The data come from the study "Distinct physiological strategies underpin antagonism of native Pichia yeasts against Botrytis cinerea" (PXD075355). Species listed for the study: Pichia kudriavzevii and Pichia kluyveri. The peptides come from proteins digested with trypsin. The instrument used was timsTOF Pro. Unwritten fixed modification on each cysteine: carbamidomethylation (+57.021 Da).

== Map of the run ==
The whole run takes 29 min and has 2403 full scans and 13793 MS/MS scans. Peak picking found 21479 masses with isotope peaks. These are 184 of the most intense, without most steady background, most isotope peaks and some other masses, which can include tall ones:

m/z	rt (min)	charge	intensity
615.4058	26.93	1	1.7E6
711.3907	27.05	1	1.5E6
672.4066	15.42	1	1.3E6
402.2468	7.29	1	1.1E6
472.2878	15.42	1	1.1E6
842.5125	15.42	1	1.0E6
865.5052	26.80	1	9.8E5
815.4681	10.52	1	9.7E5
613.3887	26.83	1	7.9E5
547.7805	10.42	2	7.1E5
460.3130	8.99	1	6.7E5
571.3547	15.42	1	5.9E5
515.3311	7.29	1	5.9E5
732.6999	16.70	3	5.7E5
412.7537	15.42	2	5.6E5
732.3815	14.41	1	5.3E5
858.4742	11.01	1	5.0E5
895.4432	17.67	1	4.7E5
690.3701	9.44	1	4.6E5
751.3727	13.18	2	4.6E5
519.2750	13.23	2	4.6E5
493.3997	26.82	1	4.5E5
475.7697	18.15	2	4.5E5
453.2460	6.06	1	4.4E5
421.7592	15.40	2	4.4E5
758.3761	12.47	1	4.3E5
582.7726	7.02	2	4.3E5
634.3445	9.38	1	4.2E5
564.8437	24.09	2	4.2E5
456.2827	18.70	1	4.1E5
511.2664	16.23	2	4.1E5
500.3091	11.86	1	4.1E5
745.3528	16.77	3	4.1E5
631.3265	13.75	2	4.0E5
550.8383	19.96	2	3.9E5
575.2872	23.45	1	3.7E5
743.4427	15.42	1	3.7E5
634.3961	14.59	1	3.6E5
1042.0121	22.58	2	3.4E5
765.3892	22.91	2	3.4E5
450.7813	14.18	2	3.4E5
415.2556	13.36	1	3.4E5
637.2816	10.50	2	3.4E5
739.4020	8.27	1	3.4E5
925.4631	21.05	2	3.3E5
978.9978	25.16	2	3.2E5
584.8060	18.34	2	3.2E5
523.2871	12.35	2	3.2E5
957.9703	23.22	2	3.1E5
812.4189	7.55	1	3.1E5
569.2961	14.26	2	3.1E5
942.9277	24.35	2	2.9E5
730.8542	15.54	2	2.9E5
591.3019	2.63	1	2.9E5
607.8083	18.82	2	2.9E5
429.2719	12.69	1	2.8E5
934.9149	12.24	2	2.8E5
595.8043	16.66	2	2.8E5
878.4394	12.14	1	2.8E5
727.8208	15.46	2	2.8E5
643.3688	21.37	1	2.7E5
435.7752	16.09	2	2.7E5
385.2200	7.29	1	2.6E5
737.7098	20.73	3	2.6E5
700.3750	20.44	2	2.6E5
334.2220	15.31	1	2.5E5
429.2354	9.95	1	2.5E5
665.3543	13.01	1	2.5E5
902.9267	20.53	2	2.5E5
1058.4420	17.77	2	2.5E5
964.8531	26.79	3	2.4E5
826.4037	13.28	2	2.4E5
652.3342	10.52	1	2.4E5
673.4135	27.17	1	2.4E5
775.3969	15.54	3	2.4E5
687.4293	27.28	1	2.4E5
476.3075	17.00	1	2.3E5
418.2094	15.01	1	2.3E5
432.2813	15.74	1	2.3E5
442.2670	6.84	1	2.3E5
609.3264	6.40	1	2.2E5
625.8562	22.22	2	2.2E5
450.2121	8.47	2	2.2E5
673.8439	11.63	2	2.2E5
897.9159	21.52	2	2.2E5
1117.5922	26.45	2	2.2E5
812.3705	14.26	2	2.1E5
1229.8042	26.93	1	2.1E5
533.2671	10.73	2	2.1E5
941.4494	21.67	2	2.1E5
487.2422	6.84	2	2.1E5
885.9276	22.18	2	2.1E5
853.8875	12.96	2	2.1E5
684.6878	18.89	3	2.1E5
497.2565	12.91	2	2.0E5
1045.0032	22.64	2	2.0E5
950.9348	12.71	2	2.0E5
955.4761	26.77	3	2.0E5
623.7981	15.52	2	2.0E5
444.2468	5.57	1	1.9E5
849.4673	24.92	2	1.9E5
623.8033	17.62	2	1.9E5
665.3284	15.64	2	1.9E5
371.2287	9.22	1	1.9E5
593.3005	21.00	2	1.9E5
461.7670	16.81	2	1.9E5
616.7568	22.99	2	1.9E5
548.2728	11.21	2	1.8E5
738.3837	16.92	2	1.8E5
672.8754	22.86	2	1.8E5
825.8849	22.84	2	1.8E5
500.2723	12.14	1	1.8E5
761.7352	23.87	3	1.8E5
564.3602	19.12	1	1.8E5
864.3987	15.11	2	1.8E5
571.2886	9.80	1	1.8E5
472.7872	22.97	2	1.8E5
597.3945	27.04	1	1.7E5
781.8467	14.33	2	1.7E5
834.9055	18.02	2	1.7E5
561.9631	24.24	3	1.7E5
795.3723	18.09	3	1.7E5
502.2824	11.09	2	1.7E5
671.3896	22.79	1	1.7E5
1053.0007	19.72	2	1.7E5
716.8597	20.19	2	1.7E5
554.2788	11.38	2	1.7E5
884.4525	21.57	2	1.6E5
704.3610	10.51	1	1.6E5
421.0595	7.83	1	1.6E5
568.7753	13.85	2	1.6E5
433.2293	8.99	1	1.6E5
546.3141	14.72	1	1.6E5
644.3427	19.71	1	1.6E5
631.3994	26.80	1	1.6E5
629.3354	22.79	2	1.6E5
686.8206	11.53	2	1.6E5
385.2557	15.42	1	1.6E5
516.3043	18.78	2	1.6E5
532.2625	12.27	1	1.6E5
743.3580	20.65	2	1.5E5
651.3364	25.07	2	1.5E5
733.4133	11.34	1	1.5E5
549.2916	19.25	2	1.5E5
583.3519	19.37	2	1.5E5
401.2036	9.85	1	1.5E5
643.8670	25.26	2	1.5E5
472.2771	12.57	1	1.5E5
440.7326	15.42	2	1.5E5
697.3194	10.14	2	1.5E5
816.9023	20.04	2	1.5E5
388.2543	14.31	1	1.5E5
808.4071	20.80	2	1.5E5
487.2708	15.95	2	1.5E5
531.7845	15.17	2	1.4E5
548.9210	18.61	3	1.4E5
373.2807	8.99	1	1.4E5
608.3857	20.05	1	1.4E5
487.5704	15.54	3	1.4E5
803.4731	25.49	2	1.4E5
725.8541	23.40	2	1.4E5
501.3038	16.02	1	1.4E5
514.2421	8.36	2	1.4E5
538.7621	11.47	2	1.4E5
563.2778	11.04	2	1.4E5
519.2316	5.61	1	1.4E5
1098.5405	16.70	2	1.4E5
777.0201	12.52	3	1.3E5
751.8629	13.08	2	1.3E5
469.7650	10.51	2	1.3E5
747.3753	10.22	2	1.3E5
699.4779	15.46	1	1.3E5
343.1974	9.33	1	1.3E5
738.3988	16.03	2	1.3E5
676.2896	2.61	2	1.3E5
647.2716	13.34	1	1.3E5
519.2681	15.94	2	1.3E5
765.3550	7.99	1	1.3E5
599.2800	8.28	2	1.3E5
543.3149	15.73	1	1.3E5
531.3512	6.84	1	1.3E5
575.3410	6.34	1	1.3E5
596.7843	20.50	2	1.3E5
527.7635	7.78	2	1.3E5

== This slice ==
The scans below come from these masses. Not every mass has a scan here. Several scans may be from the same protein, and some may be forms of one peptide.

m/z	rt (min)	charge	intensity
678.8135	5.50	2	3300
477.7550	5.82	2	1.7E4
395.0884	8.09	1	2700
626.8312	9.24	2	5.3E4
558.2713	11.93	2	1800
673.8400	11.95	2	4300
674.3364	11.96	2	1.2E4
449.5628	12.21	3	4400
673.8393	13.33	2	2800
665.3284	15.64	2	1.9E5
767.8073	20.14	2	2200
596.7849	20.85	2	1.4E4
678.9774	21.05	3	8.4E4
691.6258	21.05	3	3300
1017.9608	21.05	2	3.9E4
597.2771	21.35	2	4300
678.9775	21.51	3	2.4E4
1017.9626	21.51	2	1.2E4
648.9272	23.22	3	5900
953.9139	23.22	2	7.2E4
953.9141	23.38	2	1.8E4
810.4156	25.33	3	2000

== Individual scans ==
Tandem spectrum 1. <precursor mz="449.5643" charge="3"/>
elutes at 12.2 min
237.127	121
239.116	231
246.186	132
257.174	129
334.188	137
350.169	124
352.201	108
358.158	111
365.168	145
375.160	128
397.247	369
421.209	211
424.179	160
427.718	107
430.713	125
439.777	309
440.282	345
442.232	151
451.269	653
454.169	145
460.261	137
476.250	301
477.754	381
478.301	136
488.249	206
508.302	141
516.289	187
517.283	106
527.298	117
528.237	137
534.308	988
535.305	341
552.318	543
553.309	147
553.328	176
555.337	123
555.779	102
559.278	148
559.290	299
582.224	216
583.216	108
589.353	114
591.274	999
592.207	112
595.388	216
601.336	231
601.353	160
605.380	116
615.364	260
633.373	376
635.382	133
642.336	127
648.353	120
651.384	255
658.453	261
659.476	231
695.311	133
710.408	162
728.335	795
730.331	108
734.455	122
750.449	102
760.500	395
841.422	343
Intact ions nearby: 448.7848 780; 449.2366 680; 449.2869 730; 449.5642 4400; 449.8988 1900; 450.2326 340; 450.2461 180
Peptide: QTYLLHDSNQK (prob. 0.99)
Ion assignments: y_4 476.250; y_5 591.274; y_6 728.335; y_7 841.422; y_7²⁺ 421.209; y_8²⁺ 477.754; y_9²⁺ 559.290; b_3-H2O 375.160; b_4-H2O 488.249; b_5-H2O 601.336; b_9-NH3²⁺ 528.237; internal-HDSN 454.169; internal-YLLH 527.298

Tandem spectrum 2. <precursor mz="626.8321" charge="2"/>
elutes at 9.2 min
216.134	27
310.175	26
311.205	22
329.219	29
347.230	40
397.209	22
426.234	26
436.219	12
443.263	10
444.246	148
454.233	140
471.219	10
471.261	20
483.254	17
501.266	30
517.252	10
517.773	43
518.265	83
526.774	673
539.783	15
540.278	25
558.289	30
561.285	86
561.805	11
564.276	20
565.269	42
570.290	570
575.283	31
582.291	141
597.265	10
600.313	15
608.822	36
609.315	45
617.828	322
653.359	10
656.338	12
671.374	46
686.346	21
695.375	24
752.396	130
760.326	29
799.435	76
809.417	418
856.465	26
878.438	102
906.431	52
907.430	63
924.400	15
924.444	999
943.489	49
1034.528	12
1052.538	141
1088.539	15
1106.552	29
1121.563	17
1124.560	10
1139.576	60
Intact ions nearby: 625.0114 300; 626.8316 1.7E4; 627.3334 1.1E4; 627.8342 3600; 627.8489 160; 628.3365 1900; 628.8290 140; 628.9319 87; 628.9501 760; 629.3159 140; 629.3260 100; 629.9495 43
Peptide: LSKN(deam)GGIQGSYK (prob. 0.99)
Ion assignments: y_2 310.175; y_3 397.209; y_4 454.233; y_5 582.291; y_6 695.375; y_7 752.396; y_8 809.417; y_9 924.444; y_10 1052.538; y_10²⁺ 526.774; y_11 1139.576; y_11²⁺ 570.290; b_3 329.219; b_4 444.246; b_5 501.266; b_6 558.289; b_7 671.374; b_8 799.435; b_9 856.465; b_10 943.489; b_11 1106.552; y_4-H2O 436.219; y_5-H2O 564.276; y_5-NH3 565.269; y_9-H2O 906.431; y_10-H2O 1034.528; y_10-H2O²⁺ 517.773; y_10-NH3²⁺ 518.265; y_11-H2O 1121.563; y_11-H2O²⁺ 561.285; b_3-H2O 311.205; b_4-H2O 426.234; b_5-H2O 483.254; b_6-H2O 540.278; b_7-H2O 653.359; b_11-H2O 1088.539; parent-H2O²⁺ 617.828; internal-SK 216.134

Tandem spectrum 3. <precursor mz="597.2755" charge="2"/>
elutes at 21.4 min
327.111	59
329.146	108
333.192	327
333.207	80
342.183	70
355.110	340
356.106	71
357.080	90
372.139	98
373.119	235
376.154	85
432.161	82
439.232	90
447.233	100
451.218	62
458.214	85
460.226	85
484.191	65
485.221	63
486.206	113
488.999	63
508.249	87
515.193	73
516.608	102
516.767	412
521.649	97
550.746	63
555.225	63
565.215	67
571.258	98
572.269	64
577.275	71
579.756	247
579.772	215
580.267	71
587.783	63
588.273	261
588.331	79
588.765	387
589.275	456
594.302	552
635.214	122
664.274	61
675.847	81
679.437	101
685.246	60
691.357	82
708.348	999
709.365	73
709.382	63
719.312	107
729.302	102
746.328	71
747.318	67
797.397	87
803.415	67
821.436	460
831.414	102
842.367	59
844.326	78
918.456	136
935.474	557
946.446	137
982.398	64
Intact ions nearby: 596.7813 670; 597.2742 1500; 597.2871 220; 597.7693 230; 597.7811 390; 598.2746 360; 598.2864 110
Peptide: CPNLNFNWK at M+1 (prob. 0.55); CPN(deam)LNFNWK (prob. 0.20)
Deamidation and a 13C precursor both add about 1 Da.
Ion assignments for the first candidate: y_2 333.192; y_3 447.233; y_4 594.302; y_5 708.348; y_6 821.436; y_7 935.474; y_8²⁺ 516.767; b_3 372.139; b_4 485.221; b_6 746.328; y_4-NH3 577.275; y_7-NH3 918.456; y_8-NH3²⁺ 508.249; b_3-NH3 355.110; b_6-NH3 729.302; b_7-H2O 842.367; parent-H2O²⁺ 587.783; parent-NH3²⁺ 588.273; internal-PNLN 439.232

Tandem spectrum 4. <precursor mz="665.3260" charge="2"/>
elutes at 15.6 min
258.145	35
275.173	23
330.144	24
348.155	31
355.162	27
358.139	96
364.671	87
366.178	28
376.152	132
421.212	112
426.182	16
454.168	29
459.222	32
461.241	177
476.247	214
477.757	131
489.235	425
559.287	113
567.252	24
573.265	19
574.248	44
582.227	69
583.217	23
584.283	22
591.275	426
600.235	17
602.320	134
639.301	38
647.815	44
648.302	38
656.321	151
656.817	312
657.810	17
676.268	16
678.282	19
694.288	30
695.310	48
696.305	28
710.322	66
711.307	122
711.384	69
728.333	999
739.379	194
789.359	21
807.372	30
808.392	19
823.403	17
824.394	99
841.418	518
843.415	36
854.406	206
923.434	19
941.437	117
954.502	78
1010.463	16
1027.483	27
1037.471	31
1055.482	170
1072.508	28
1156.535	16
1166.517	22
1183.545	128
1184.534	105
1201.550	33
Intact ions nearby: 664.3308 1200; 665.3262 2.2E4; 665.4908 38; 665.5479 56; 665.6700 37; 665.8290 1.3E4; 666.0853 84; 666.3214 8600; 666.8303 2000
Compared with scan 1, this peptide measures about 17.03 Da lighter. Recurring here: that scan's y_4, y_5, y_6, y_7, y_7²⁺, y_8²⁺ and y_9²⁺.
Peptide: (pyro)-QTYLLHDSNQK (prob. 0.99)
Ion assignments: y_2 275.173; y_4 476.247; y_5 591.275; y_6 728.333; y_6²⁺ 364.671; y_7 841.418; y_7²⁺ 421.212; y_8 954.502; y_8²⁺ 477.757; y_9²⁺ 559.287; b_3 376.152; b_4 489.235; b_5 602.320; b_6 739.379; b_7 854.406; b_8 941.437; b_9 1055.482; b_10 1183.545; y_2-NH3 258.145; y_4-NH3 459.222; y_5-H2O 573.265; y_5-NH3 574.248; y_6-H2O 710.322; y_6-NH3 711.307; y_7-H2O 823.403; y_7-NH3 824.394; b_3-H2O 358.139; b_8-H2O 923.434; b_9-H2O 1037.471; b_10-NH3 1166.517; a_3 348.155; a_4 461.241; a_6 711.384; a_9 1027.483; parent-H2O²⁺ 656.321; parent-NH3²⁺ 656.817; internal-SNQ 330.144; internal-LHD 366.178; internal-HDSN 454.168

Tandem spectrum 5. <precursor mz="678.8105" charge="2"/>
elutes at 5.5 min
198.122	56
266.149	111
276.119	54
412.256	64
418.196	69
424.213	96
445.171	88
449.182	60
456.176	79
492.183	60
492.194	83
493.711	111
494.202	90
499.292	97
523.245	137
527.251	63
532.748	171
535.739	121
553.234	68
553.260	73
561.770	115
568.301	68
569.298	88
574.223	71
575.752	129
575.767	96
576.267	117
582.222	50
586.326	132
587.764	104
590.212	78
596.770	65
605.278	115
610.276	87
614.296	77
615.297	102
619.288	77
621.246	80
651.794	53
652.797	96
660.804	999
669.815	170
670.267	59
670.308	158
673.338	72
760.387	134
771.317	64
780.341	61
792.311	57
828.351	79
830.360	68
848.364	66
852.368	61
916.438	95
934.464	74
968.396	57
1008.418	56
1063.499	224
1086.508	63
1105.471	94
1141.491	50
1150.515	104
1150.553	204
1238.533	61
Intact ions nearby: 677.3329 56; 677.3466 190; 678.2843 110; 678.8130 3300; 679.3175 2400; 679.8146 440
Peptide: SKPVSSSSSSESST (prob. 0.99)
Ion assignments: y_8 771.317; y_12 1141.491; b_4 412.256; b_5 499.292; b_6 586.326; b_8 760.387; b_9²⁺ 424.213; b_10 934.464; b_11 1063.499; b_12 1150.515; b_12²⁺ 575.767; b_13²⁺ 619.288; y_3-H2O 276.119; y_5-H2O 492.194; b_2-H2O 198.122; b_6-H2O 568.301; b_6-NH3 569.298; b_10-H2O 916.438; b_11-H2O²⁺ 523.245; b_13-H2O²⁺ 610.276; parent-H2O²⁺ 669.815; parent-NH3²⁺ 670.308; b_12²⁺ M+1 576.267

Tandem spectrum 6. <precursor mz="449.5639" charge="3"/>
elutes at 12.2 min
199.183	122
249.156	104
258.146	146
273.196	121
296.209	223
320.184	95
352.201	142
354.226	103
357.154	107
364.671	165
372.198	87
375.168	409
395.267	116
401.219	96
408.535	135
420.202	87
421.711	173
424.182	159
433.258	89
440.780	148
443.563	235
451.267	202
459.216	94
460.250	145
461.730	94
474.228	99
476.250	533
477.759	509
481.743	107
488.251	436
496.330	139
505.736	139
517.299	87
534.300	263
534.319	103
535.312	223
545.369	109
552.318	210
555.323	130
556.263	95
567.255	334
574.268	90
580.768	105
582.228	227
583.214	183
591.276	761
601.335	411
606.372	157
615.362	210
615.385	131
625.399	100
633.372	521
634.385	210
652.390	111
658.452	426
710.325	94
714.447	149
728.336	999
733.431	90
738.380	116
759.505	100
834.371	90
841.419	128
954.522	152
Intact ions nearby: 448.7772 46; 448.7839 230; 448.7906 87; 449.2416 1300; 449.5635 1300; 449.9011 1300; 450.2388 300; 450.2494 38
Same precursor as scan 1 and at about the same time. Shared peaks include that scan's y_4, y_5, y_6, y_7 and y_8²⁺.
Peptide: QTYLLHDSNQK (prob. 0.99)
Ion assignments: y_4 476.250; y_5 591.276; y_6 728.336; y_6²⁺ 364.671; y_7 841.419; y_8²⁺ 477.759; y_2-NH3 258.146; y_4-NH3 459.216; y_6-H2O 710.325; b_3-H2O 375.168; b_4-H2O 488.251; b_5-H2O 601.335; parent-H2O³⁺ 443.563

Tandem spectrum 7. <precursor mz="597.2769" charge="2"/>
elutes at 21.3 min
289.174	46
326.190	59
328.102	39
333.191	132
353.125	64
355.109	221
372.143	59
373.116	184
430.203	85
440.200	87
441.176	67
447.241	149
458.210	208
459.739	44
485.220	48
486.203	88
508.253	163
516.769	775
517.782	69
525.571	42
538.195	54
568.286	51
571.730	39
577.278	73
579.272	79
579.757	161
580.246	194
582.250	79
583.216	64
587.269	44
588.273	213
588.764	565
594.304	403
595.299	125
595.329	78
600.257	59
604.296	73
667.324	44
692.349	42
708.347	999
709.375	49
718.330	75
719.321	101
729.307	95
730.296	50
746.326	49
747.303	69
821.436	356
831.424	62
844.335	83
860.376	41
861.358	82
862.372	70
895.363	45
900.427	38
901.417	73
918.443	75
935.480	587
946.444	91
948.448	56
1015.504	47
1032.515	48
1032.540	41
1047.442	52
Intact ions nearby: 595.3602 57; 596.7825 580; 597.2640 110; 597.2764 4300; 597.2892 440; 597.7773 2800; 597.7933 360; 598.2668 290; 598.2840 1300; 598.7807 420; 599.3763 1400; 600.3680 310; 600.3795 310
Peptide: CPN(deam)LNFNWK (prob. 0.70); CPNLNFNWK at M+1 (prob. 0.10)
Deamidation and a 13C precursor both add about 1 Da.
Ion assignments for the first candidate: y_2 333.191; y_3 447.241; y_4 594.304; y_5 708.347; y_6 821.436; b_3 373.116; b_4 486.203; b_6 747.303; b_7 861.358; b_8 1047.442; y_3-NH3 430.203; y_4-NH3 577.278; b_3-H2O 355.109; b_5-NH3 583.216; b_6-H2O 729.307; b_6-NH3 730.296; b_7-NH3 844.335; a_4 458.210; a_6 719.321; parent-H2O²⁺ 588.273; parent-NH3²⁺ 588.764

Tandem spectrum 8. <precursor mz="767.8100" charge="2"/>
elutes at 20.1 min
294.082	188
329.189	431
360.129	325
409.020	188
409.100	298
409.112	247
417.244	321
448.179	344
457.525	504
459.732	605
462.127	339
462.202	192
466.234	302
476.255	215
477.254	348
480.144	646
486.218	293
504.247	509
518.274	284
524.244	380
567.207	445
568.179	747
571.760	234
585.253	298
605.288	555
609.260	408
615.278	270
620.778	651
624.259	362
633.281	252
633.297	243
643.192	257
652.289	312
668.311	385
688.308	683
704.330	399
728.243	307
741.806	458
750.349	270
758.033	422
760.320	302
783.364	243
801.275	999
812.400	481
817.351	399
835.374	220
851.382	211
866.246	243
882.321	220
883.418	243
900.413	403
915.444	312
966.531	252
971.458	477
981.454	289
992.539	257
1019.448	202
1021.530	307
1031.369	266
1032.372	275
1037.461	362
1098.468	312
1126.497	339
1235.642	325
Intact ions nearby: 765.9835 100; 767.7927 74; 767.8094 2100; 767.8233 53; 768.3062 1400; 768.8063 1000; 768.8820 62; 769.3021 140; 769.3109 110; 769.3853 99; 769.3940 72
Peptide: GAFDLETTGYADCD (prob. 0.99)
Ion assignments: y_3 409.100; y_4 480.144; y_5 643.192; y_7 801.275; y_9 1031.369; b_5 504.247; b_6 633.281; b_8 835.374; b_11 1126.497; y_4-H2O 462.127; b_6-H2O 615.278; b_10-H2O 1037.461; a_6 605.288; y_9 M+1 1032.372

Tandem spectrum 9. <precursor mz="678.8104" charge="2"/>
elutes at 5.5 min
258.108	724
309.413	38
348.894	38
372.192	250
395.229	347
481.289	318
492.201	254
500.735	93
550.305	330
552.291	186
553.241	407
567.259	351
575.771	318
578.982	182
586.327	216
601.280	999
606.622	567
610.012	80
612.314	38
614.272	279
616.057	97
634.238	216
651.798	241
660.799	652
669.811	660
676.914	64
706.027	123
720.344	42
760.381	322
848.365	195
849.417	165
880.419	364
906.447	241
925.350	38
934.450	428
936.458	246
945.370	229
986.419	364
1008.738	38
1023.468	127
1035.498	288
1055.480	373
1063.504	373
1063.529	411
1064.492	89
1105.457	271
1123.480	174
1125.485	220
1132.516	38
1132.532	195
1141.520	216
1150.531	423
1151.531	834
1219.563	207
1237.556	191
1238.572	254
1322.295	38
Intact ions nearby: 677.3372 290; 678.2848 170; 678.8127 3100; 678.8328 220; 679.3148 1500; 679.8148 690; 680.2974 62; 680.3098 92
Same precursor as scan 5 and at about the same time. Shared peaks include that scan's b_6, b_8, b_10, b_11, b_12 and b_12²⁺.
Peptide: SKPVSSSSSSESST (prob. 0.99)
Ion assignments: y_10 945.370; b_6 586.327; b_8 760.381; b_10 934.450; b_11 1063.504; b_12 1150.531; b_12²⁺ 575.771; b_13 1237.556; y_5-H2O 492.201; y_12-H2O 1123.480; b_4-NH3 395.229; b_5-H2O 481.289; b_12-H2O 1132.516; b_12-NH3²⁺ 567.259; b_13-H2O 1219.563; a_11 1035.498; parent-H2O²⁺ 669.811

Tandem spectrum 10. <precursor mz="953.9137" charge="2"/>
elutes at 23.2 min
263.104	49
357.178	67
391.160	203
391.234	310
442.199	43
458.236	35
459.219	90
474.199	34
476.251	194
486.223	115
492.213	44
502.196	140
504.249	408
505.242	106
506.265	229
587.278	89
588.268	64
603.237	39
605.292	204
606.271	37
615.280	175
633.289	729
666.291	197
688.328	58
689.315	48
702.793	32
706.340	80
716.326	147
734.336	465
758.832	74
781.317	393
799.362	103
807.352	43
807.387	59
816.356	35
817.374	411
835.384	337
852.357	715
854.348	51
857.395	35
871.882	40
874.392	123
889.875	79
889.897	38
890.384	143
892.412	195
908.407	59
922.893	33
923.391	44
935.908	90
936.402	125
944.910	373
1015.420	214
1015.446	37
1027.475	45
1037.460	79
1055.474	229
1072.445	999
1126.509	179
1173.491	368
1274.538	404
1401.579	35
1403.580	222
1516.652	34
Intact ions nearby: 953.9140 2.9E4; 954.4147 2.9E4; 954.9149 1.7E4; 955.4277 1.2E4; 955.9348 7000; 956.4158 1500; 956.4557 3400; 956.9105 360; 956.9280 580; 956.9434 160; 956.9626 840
Compared with scan 8, this peptide measures about 372.21 Da heavier. Recurring here: that scan's b_5, b_6, b_8 and b_11. Moved by the same mass: that scan's y_3 to 781.317 (y_6 here), y_4 to 852.357 (y_7 here), y_5 to 1015.420 (y_8 here), y_7 to 1173.491 (y_10 here), y_9 to 1403.580 (y_12 here).
Peptide: GAFDLETTGYADCDPFK (prob. 0.99)
Ion assignments: y_3 391.234; y_4 506.265; y_5 666.291; y_6 781.317; y_7 852.357; y_8 1015.420; y_9 1072.445; y_10 1173.491; y_11 1274.538; y_12 1403.580; y_13 1516.652; y_13²⁺ 758.832; y_14²⁺ 816.356; y_15²⁺ 889.875; b_4 391.160; b_5 504.249; b_6 633.289; b_7 734.336; b_8 835.384; b_9 892.412; b_10 1055.474; b_11 1126.509; b_13 1401.579; y_14-H2O²⁺ 807.352; b_6-H2O 615.280; b_7-H2O 716.326; b_8-H2O 817.374; b_9-H2O 874.392; b_10-H2O 1037.460; a_5 476.251; a_6 605.292; a_7 706.340; a_8 807.387; a_10 1027.475; parent-H2O²⁺ 944.910; internal-FD 263.104; y_15²⁺ M+1 890.384

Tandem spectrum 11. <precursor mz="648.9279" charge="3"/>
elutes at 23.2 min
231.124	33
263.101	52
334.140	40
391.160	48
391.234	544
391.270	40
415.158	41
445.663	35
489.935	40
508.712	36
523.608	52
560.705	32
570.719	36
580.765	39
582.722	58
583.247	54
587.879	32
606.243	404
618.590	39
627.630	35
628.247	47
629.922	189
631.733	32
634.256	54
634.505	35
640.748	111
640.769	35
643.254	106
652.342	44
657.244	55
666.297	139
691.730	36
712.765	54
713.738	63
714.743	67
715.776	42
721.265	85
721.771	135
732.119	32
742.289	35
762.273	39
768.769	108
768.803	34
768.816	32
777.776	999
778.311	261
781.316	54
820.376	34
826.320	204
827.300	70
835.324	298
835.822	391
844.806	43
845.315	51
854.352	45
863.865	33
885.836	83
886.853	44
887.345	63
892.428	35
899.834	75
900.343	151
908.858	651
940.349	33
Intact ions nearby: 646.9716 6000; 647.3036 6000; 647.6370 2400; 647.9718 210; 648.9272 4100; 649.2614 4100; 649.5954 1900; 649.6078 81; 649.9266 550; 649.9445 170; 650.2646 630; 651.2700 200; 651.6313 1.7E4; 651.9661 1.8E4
Peptide: GAFDLETTGYADCDPFK plus a calcium ion in place of two protons (+37.947 Da), site not determined (prob. 0.40)
Ion assignments: y_3 391.234; y_5 666.297; y_6 781.316; y_12²⁺ 721.265; y_14²⁺ 835.324; y_15²⁺ 908.858; y_15³⁺ 606.243; y_16³⁺ 629.922; b_4 391.160; y_12-NH3²⁺ 712.765; y_13-H2O²⁺ 768.803; y_14-H2O²⁺ 826.320; y_15-NH3²⁺ 900.343; parent-NH3³⁺ 643.254; internal-AFD 334.140; y_12²⁺ M+1 721.771; y_14²⁺ M+1 835.822

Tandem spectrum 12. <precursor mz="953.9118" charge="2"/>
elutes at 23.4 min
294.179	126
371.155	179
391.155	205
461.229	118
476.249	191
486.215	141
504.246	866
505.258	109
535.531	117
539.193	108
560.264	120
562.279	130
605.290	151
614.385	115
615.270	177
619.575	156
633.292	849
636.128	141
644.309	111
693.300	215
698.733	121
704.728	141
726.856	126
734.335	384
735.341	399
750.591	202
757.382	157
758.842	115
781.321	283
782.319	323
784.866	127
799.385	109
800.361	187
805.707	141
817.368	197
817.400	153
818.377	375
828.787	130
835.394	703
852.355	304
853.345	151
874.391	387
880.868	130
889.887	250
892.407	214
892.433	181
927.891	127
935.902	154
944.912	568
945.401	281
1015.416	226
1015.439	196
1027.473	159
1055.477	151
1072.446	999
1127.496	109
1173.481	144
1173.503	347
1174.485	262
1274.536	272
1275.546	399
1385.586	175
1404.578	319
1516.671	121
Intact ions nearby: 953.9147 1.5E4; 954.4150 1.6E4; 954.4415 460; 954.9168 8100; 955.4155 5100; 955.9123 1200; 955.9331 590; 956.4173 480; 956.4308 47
Same precursor as scan 10 and at about the same time. Recurring here: that scan's y_7, y_8, y_9, y_10, y_11, y_13, y_13²⁺ and y_15²⁺.
Peptide: GAFDLETTGYADCDPFK (prob. 0.99)
Ion assignments: y_2 294.179; y_6 781.321; y_7 852.355; y_8 1015.416; y_9 1072.446; y_10 1173.481; y_11 1274.536; y_13 1516.671; y_13²⁺ 758.842; y_15²⁺ 889.887; b_4 391.155; b_5 504.246; b_6 633.292; b_7 734.335; b_8 835.394; b_9 892.407; b_10 1055.477; y_12-H2O 1385.586; y_12-H2O²⁺ 693.300; y_15-H2O²⁺ 880.868; b_6-H2O 615.270; b_8-H2O 817.368; b_9-H2O 874.391; a_5 476.249; a_6 605.290; a_10 1027.473; parent-H2O²⁺ 944.912; parent-NH3²⁺ 945.401; y_11 M+1 1275.546

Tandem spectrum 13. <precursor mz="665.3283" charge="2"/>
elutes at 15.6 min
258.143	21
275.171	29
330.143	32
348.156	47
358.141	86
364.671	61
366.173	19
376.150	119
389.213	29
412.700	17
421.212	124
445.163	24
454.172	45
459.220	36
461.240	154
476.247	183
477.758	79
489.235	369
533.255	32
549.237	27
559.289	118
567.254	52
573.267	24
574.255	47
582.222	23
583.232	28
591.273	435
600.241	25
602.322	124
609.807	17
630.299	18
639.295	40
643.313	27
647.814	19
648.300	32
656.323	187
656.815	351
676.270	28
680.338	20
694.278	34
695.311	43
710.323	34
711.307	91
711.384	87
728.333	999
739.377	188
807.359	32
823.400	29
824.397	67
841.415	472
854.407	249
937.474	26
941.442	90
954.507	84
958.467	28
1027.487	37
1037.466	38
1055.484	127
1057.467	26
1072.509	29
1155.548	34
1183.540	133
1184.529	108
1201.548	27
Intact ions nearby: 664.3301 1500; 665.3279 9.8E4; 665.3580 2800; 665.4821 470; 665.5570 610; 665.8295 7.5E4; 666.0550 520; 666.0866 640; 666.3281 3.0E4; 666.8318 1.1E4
The same precursor as scan 4 and at about the same time. Shared peaks include that scan's y_5, y_6, y_6²⁺, y_7, y_7²⁺, y_8, y_8²⁺ and y_9²⁺.
Peptide: (pyro)-QTYLLHDSNQK (prob. 0.99)
Ion assignments: y_2 275.171; y_3 389.213; y_4 476.247; y_5 591.273; y_6 728.333; y_6²⁺ 364.671; y_7 841.415; y_7²⁺ 421.212; y_8 954.507; y_8²⁺ 477.758; y_9²⁺ 559.289; y_10²⁺ 609.807; b_3 376.150; b_4 489.235; b_5 602.322; b_6 739.377; b_7 854.407; b_8 941.442; b_9 1055.484; b_10 1183.540; y_2-NH3 258.143; y_4-NH3 459.220; y_5-H2O 573.267; y_5-NH3 574.255; y_6-H2O 710.323; y_6-NH3 711.307; y_7-H2O 823.400; y_7-NH3 824.397; y_7-NH3²⁺ 412.700; y_8-NH3 937.474; b_3-H2O 358.141; b_9-H2O 1037.466; a_3 348.156; a_4 461.240; a_6 711.384; a_9 1027.487; a_10 1155.548; parent-H2O²⁺ 656.323; parent-NH3²⁺ 656.815; internal-SNQ 330.143; internal-HDSN 454.172

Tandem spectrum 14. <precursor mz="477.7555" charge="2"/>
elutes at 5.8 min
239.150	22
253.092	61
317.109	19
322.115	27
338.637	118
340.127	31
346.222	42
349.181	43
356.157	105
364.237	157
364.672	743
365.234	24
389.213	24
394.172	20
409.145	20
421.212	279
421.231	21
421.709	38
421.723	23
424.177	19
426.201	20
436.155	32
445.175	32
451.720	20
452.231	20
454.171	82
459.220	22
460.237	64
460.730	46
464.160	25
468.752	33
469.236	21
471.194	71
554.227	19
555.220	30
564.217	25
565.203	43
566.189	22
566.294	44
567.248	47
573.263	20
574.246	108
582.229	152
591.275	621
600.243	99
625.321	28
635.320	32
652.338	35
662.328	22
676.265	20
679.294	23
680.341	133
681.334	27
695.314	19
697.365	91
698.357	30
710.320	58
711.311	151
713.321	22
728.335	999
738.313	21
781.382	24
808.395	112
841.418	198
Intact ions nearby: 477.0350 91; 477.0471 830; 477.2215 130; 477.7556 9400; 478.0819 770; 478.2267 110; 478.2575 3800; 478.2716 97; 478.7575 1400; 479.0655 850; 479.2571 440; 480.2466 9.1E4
Against scan 6, this peptide measures about 392.17 Da lighter. The peaks in common include that scan's y_5, y_6, y_6²⁺ and y_7.
Peptide: LLHDSNQK (prob. 0.99)
Ion assignments: y_3 389.213; y_5 591.275; y_6 728.335; y_6²⁺ 364.672; y_7 841.418; y_7²⁺ 421.212; b_3 364.237; b_5 566.294; b_6 680.341; b_7 808.395; y_4-NH3 459.220; y_5-H2O 573.263; y_5-NH3 574.246; y_6-H2O 710.320; y_6-NH3 711.311; y_6-NH3²⁺ 356.157; b_3-H2O 346.222; b_6-H2O 662.328; a_6 652.338; parent-H2O²⁺ 468.752; parent-NH3²⁺ 469.236; internal-HD 253.092; internal-DSN 317.109; internal-HDS-H2O 322.115; internal-HDS 340.127; internal-HDSN 454.171

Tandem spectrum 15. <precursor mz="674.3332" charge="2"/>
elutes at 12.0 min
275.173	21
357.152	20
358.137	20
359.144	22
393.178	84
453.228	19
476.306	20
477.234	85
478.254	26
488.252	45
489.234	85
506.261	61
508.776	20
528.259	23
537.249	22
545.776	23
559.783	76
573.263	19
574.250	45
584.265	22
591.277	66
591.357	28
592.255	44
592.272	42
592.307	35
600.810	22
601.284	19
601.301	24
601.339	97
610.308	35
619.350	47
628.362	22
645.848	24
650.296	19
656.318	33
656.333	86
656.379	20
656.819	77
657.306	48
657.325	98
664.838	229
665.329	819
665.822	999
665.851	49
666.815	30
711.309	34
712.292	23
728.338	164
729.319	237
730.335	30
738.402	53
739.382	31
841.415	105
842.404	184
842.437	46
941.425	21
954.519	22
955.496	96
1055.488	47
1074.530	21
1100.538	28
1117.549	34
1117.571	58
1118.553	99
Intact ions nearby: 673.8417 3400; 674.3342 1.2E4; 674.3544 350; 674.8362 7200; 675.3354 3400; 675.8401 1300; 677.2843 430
Compared with scan 1, this peptide measures about 0.98 Da heavier. Moved by the same mass, divided by the ion's charge: scan 1's y_4 to 477.234, y_5 to 592.255, y_6 to 729.319, y_7 to 842.404, y_8²⁺ to 478.254.
Peptide: QTYLLHDSN(deam)QK (prob. 0.85); QTYLLHDSNQ(deam)K (prob. 0.10)
Same sequence; the site is what is uncertain.
Ion assignments for the first candidate: y_2 275.173; y_4 477.234; y_5 592.255; y_6 729.319; y_7 842.404; y_8 955.496; y_8²⁺ 478.254; y_9 1118.553; y_9²⁺ 559.783; y_10²⁺ 610.308; b_3 393.178; b_4 506.261; b_5 619.350; b_9²⁺ 537.249; b_10²⁺ 601.284; y_5-H2O 574.250; y_6-H2O 711.309; y_6-NH3 712.292; y_9-H2O 1100.538; y_10-H2O²⁺ 601.301; b_4-H2O 488.252; b_4-NH3 489.234; b_5-H2O 601.339; b_6-H2O 738.402; b_6-NH3 739.382; b_8-NH3 941.425; b_9-H2O 1055.488; b_10-H2O²⁺ 592.272; a_5 591.357; parent-H2O²⁺ 665.329; parent-NH3²⁺ 665.822

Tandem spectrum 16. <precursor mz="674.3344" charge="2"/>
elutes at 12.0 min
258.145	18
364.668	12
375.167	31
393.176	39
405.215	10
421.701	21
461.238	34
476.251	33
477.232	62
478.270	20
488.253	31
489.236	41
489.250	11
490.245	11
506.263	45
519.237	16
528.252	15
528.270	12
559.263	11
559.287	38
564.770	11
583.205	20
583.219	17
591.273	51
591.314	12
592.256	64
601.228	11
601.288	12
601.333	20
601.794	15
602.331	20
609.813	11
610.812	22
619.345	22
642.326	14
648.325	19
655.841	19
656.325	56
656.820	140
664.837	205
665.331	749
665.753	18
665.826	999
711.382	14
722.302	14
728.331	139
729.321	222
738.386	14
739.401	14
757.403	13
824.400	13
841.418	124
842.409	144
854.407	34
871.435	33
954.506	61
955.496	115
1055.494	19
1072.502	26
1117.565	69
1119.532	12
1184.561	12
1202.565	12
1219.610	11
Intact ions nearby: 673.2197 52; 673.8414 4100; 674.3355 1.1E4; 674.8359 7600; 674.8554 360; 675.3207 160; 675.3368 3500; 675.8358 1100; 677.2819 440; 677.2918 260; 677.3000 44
Peptide: QTYLLHDSNQK at M+1 (prob. 0.85)
Ion assignments: y_4 476.251; y_5 591.273; y_6 728.331; y_6²⁺ 364.668; y_7 841.418; y_8 954.506; y_9 1117.565; y_9²⁺ 559.287; y_10²⁺ 609.813; b_3 393.176; b_4 506.263; b_5 619.345; b_7 871.435; b_9 1072.502; y_2-NH3 258.145; y_7-NH3 824.400; y_10-NH3²⁺ 601.288; b_3-H2O 375.167; b_4-H2O 488.253; b_4-NH3 489.236; b_5-H2O 601.333; b_6-H2O 738.386; b_7-NH3 854.407; b_9-NH3 1055.494; b_9-NH3²⁺ 528.252; a_4 478.270; parent-H2O²⁺ 664.837; parent-NH3²⁺ 665.331; y_10-NH3²⁺ M+1 601.794; b_5-H2O M+1 602.331

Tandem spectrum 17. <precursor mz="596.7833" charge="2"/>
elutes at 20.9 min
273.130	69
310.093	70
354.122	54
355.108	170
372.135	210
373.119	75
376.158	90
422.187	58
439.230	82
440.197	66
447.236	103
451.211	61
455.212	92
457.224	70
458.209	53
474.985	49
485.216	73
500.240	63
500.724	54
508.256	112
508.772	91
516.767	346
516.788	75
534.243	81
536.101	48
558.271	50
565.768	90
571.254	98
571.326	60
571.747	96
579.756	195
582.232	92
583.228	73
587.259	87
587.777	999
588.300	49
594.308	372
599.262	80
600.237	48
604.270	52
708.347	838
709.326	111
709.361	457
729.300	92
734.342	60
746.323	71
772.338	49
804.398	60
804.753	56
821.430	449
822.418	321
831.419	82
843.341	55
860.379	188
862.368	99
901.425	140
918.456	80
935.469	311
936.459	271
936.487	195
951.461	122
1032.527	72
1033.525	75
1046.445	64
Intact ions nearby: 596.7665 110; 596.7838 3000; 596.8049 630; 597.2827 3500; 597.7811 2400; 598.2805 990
Peptide: CPNLNFNWK (prob. 0.99)
Ion assignments: y_3 447.236; y_4 594.308; y_5 708.347; y_6 821.430; y_7 935.469; y_8 1032.527; y_8²⁺ 516.767; b_3 372.135; b_4 485.216; b_5 599.262; b_6 746.323; b_7 860.379; b_8 1046.445; y_6-NH3 804.398; y_7-NH3 918.456; y_8-NH3²⁺ 508.256; b_3-H2O 354.122; b_3-NH3 355.108; b_5-NH3 582.232; b_6-NH3 729.300; b_7-NH3 843.341; a_4 457.224; parent-H2O²⁺ 587.777; internal-PNLN 439.230; y_8 M+1 1033.525

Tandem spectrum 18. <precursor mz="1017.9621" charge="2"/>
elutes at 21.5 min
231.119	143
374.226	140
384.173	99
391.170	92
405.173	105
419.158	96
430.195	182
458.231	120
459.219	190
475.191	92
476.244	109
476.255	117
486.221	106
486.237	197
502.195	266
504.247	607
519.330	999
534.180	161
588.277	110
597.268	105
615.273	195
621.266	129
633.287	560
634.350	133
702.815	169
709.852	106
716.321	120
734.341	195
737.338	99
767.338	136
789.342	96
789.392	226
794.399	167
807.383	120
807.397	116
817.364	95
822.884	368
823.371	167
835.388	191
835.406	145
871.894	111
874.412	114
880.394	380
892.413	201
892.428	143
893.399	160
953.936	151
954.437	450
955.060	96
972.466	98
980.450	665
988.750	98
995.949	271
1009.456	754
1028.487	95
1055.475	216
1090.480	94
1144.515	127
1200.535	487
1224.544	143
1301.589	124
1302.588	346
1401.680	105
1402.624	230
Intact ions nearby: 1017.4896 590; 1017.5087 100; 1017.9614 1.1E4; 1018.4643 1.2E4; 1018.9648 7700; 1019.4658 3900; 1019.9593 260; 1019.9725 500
Against scan 10, the neutral mass is about 128.10 Da heavier. Recurring here: that scan's b_5, b_6, b_7, b_8, b_9 and b_10. Shifted by that mass: scan 10's y_3 to 519.330 (y_4 here), y_4 to 634.350 (y_5 here), y_5 to 794.399 (y_6 here), y_7 to 980.450 (y_8 here), y_9 to 1200.535 (y_10 here).
Peptide: GAFDLETTGYADCDPFKK (prob. 0.99)
Ion assignments: y_4 519.330; y_5 634.350; y_6 794.399; y_8 980.450; y_10 1200.535; y_11 1301.589; y_12 1402.624; y_14²⁺ 822.884; y_15²⁺ 880.394; y_16²⁺ 953.936; b_5 504.247; b_6 633.287; b_7 734.341; b_8 835.388; b_9 892.413; b_10 1055.475; y_15-NH3²⁺ 871.894; b_5-H2O 486.237; b_6-H2O 615.273; b_7-H2O 716.321; b_8-H2O 817.364; a_5 476.255; parent-NH3²⁺ 1009.456

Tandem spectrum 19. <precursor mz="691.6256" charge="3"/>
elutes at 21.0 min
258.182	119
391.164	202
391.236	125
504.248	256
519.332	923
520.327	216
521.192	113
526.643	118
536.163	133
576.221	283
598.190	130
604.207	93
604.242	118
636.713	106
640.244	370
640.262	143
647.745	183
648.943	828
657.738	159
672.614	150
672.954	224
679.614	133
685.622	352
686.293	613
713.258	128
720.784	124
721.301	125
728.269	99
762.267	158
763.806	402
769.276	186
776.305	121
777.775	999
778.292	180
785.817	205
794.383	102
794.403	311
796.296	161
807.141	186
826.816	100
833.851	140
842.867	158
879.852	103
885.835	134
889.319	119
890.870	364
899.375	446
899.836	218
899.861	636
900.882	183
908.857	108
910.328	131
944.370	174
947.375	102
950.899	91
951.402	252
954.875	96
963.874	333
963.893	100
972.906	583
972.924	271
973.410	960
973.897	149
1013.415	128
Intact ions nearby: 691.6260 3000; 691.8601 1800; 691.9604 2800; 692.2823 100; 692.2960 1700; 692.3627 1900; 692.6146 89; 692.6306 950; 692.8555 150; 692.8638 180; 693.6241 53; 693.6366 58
Compared with scan 18, this peptide measures about 37.95 Da heavier. The peaks in common include scan 18's b_5, y_4 and y_6. Moved by the same mass, divided by the ion's charge: that scan's y_15²⁺ to 899.375, y_16²⁺ to 972.906.
Peptide: GAFDLETTGYADCDPFKK, carrying a calcium ion in place of two protons (+37.947 Da) at an undetermined site (prob. 0.90)
Ion assignments: y_4 519.332; y_6 794.383; y_7 947.375; y_12²⁺ 720.784; y_15²⁺ 899.375; y_16²⁺ 972.906; y_16³⁺ 648.943; b_4 391.164; b_5 504.248; b_17²⁺ 963.874; y_2-NH3 258.182; y_13-H2O²⁺ 776.305; y_15-NH3²⁺ 890.870; y_16-H2O²⁺ 963.893; b_17-H2O²⁺ 954.875; parent-H2O³⁺ 685.622; y_16²⁺ M+1 973.410

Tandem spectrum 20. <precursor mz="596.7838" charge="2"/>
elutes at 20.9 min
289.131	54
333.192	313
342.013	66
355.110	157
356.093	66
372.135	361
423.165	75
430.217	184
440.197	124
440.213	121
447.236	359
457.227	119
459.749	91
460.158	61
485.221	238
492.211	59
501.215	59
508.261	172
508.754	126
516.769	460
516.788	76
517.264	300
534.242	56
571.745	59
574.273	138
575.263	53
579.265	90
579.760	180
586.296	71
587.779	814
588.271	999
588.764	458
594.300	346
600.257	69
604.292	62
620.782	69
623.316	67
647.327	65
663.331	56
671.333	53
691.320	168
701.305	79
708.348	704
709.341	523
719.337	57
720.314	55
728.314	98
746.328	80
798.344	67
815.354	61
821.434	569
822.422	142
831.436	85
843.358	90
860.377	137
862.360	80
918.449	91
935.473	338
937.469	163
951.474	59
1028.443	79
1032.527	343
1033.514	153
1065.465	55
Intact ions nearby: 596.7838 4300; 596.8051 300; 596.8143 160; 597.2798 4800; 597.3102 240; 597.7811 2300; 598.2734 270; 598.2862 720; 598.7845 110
Same precursor as scan 17 and at about the same time. Recurring here: that scan's b_7, y_3, y_4, y_5, y_6, y_7, y_8 and y_8²⁺.
Peptide: CPNLNFNWK (prob. 0.99)
Ion assignments: y_2 333.192; y_3 447.236; y_4 594.300; y_5 708.348; y_6 821.434; y_7 935.473; y_8 1032.527; y_8²⁺ 516.769; b_3 372.135; b_4 485.221; b_6 746.328; b_7 860.377; y_3-NH3 430.217; y_5-NH3 691.320; y_7-NH3 918.449; y_8-NH3²⁺ 508.261; b_3-NH3 355.110; b_6-H2O 728.314; b_7-NH3 843.358; b_8-H2O 1028.443; a_4 457.227; parent-H2O²⁺ 587.779; parent-NH3²⁺ 588.271; internal-PNLNF 586.296

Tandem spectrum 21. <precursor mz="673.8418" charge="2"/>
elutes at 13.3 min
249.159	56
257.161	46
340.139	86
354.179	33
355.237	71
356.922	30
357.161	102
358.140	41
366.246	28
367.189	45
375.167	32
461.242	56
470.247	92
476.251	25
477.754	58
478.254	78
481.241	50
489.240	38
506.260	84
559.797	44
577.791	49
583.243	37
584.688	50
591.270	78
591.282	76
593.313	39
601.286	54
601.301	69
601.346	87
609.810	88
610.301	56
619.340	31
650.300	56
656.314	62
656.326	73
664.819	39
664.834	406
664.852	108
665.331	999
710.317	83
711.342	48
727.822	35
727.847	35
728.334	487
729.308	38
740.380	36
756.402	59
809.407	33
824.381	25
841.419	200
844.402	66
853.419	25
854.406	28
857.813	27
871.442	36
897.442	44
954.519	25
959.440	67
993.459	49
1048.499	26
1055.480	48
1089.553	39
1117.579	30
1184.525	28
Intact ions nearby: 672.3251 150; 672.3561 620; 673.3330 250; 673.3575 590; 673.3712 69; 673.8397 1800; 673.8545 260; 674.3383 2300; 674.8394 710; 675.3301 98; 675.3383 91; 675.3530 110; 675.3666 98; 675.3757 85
Same neutral mass as scan 6, in a different charge state. Shared peaks include scan 6's y_4, y_5, y_6, y_7 and y_8²⁺.
Peptide: QTYLLHDSNQK (prob. 0.99)
Ion assignments: y_4 476.251; y_5 591.270; y_6 728.334; y_7 841.419; y_8 954.519; y_8²⁺ 477.754; y_9 1117.579; y_10²⁺ 609.810; b_4 506.260; b_5 619.340; b_6 756.402; b_7 871.442; y_2-H2O 257.161; y_6-H2O 710.317; y_7-NH3 824.381; y_10-NH3²⁺ 601.301; b_3-H2O 375.167; b_4-NH3 489.240; b_5-H2O 601.346; b_7-H2O 853.419; b_7-NH3 854.406; b_9-NH3 1055.480; parent-H2O²⁺ 664.834; parent-NH3²⁺ 665.331

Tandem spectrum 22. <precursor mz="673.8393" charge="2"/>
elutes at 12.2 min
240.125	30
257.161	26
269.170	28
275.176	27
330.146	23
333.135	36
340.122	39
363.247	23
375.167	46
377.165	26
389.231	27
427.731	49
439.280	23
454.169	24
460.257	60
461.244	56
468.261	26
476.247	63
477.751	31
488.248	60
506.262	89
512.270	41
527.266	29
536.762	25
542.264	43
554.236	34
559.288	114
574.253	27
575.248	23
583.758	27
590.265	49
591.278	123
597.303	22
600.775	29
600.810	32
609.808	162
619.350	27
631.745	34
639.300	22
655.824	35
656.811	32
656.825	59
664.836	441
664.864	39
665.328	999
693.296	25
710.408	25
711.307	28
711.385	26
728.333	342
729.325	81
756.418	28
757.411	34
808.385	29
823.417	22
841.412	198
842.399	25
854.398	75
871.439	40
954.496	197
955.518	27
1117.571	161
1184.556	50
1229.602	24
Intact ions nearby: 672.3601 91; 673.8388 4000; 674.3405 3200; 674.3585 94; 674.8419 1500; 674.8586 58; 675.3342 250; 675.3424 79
Same precursor as scan 21. Recurring here: that scan's b_7, y_4, y_5, y_6, y_7, y_8²⁺, y_9 and y_10²⁺.
Peptide: QTYLLHDSNQK (prob. 0.99)
Ion assignments: y_2 275.176; y_4 476.247; y_5 591.278; y_6 728.333; y_7 841.412; y_8 954.496; y_8²⁺ 477.751; y_9 1117.571; y_9²⁺ 559.288; y_10²⁺ 609.808; b_4 506.262; b_5 619.350; b_6 756.418; b_7 871.439; b_9²⁺ 536.762; b_10²⁺ 600.775; y_2-H2O 257.161; y_5-NH3 574.253; y_6-NH3 711.307; y_7-H2O 823.417; y_10-H2O²⁺ 600.810; b_3-H2O 375.167; b_4-H2O 488.248; b_7-NH3 854.398; parent-H2O²⁺ 664.836; parent-NH3²⁺ 665.328; internal-HDSN 454.169

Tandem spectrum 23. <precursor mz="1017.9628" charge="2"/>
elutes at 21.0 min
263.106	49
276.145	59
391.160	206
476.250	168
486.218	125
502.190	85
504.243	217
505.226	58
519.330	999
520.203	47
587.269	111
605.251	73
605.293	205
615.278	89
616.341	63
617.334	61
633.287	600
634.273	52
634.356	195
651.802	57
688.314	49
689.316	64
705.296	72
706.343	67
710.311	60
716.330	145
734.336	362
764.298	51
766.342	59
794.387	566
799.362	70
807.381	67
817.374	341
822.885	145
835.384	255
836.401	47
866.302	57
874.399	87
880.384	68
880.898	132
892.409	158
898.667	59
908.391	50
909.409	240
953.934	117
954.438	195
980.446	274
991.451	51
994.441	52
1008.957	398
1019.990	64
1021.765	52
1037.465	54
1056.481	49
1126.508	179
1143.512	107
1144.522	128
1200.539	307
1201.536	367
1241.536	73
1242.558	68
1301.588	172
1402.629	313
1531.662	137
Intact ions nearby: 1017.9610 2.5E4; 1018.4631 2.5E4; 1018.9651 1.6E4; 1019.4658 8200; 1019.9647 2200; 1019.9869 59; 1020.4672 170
Same precursor as scan 18 and at about the same time. Shared peaks include that scan's y_6, y_8, y_10, y_11, y_12, y_14²⁺, y_15²⁺ and y_16²⁺.
Peptide: GAFDLETTGYADCDPFKK (prob. 0.99)
Ion assignments: y_4 519.330; y_5 634.356; y_6 794.387; y_7 909.409; y_8 980.446; y_9 1143.512; y_10 1200.539; y_11 1301.588; y_12 1402.629; y_13 1531.662; y_13²⁺ 766.342; y_14²⁺ 822.885; y_15²⁺ 880.384; y_16²⁺ 953.934; b_4 391.160; b_5 504.243; b_6 633.287; b_7 734.336; b_8 835.384; b_9 892.409; b_11 1126.508; b_12 1241.536; y_5-H2O 616.341; y_5-NH3 617.334; b_6-H2O 615.278; b_7-H2O 716.330; b_8-H2O 817.374; b_9-H2O 874.399; b_10-H2O 1037.465; a_5 476.250; a_6 605.293; a_7 706.343; parent-H2O²⁺ 1008.957; internal-FDLE 505.226; y_16²⁺ M+1 954.438; y_9 M+1 1144.522; y_10 M+1 1201.536

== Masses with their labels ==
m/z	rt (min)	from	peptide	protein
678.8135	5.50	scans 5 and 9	SKPVSSSSSSESST	Cell wall protein ECM33 (A0A099P168)
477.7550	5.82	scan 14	LLHDSNQK	Flocculation protein FLO11 (A0A099NZM2)
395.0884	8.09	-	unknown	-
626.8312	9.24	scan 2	LSKN(deam)GGIQGSYK	Cell wall protein ECM33 (A0A099P168)
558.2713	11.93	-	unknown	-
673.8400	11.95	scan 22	QTYLLHDSNQK	Flocculation protein FLO11 (A0A099NZM2)
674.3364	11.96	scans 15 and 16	QTYLLHDSNQK at M+1	Flocculation protein FLO11 (A0A099NZM2)
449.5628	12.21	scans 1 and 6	QTYLLHDSNQK	Flocculation protein FLO11 (A0A099NZM2)
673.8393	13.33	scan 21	QTYLLHDSNQK	Flocculation protein FLO11 (A0A099NZM2)
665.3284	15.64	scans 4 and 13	(pyro)-QTYLLHDSNQK	Flocculation protein FLO11 (A0A099NZM2)
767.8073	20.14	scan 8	GAFDLETTGYADCD	Cell wall protein ECM33 (A0A099P168)
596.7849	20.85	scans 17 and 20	CPNLNFNWK	Flocculation protein FLO11 (A0A099NZM2)
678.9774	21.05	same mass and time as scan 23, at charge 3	GAFDLETTGYADCDPFKK	Cell wall protein ECM33 (A0A099P168)
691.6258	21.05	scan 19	GAFDLETTGYADCDPFKK and a calcium ion in place of two protons (+37.947 Da), position not fixed by the fragments	Cell wall protein ECM33 (A0A099P168)
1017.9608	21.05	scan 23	GAFDLETTGYADCDPFKK	Cell wall protein ECM33 (A0A099P168)
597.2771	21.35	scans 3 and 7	CPN(deam)LNFNWK (uncertain)	Flocculation protein FLO11 (A0A099NZM2), if the peptide is right
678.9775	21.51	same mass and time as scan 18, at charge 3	GAFDLETTGYADCDPFKK	Cell wall protein ECM33 (A0A099P168)
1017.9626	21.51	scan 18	GAFDLETTGYADCDPFKK	Cell wall protein ECM33 (A0A099P168)
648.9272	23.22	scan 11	GAFDLETTGYADCDPFK with a calcium ion in place of two protons (+37.947 Da) (unlocalised) (only a guess)	Cell wall protein ECM33 (A0A099P168), if the peptide is right
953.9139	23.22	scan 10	GAFDLETTGYADCDPFK	Cell wall protein ECM33 (A0A099P168)
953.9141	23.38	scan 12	GAFDLETTGYADCDPFK	Cell wall protein ECM33 (A0A099P168)
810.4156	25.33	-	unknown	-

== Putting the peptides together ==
- Scans 1, 4, 6, 13, 14, 15, 16, 17, 20, 21 and 22: 3 peptides of Flocculation protein FLO11 (BOH78_3500, A0A099NZM2). These scans cover residues 51-59 and 114-124 of its 343 residues. Scans 3 and 7 may belong here too.
- Scans 2, 5, 8, 9, 10, 12, 18, 19 and 23: 5 peptides of Cell wall protein ECM33 (BOH78_2174, A0A099P168). These scans cover residues 332-361 and 366-379 of its 436 residues. Scan 11 may belong here too.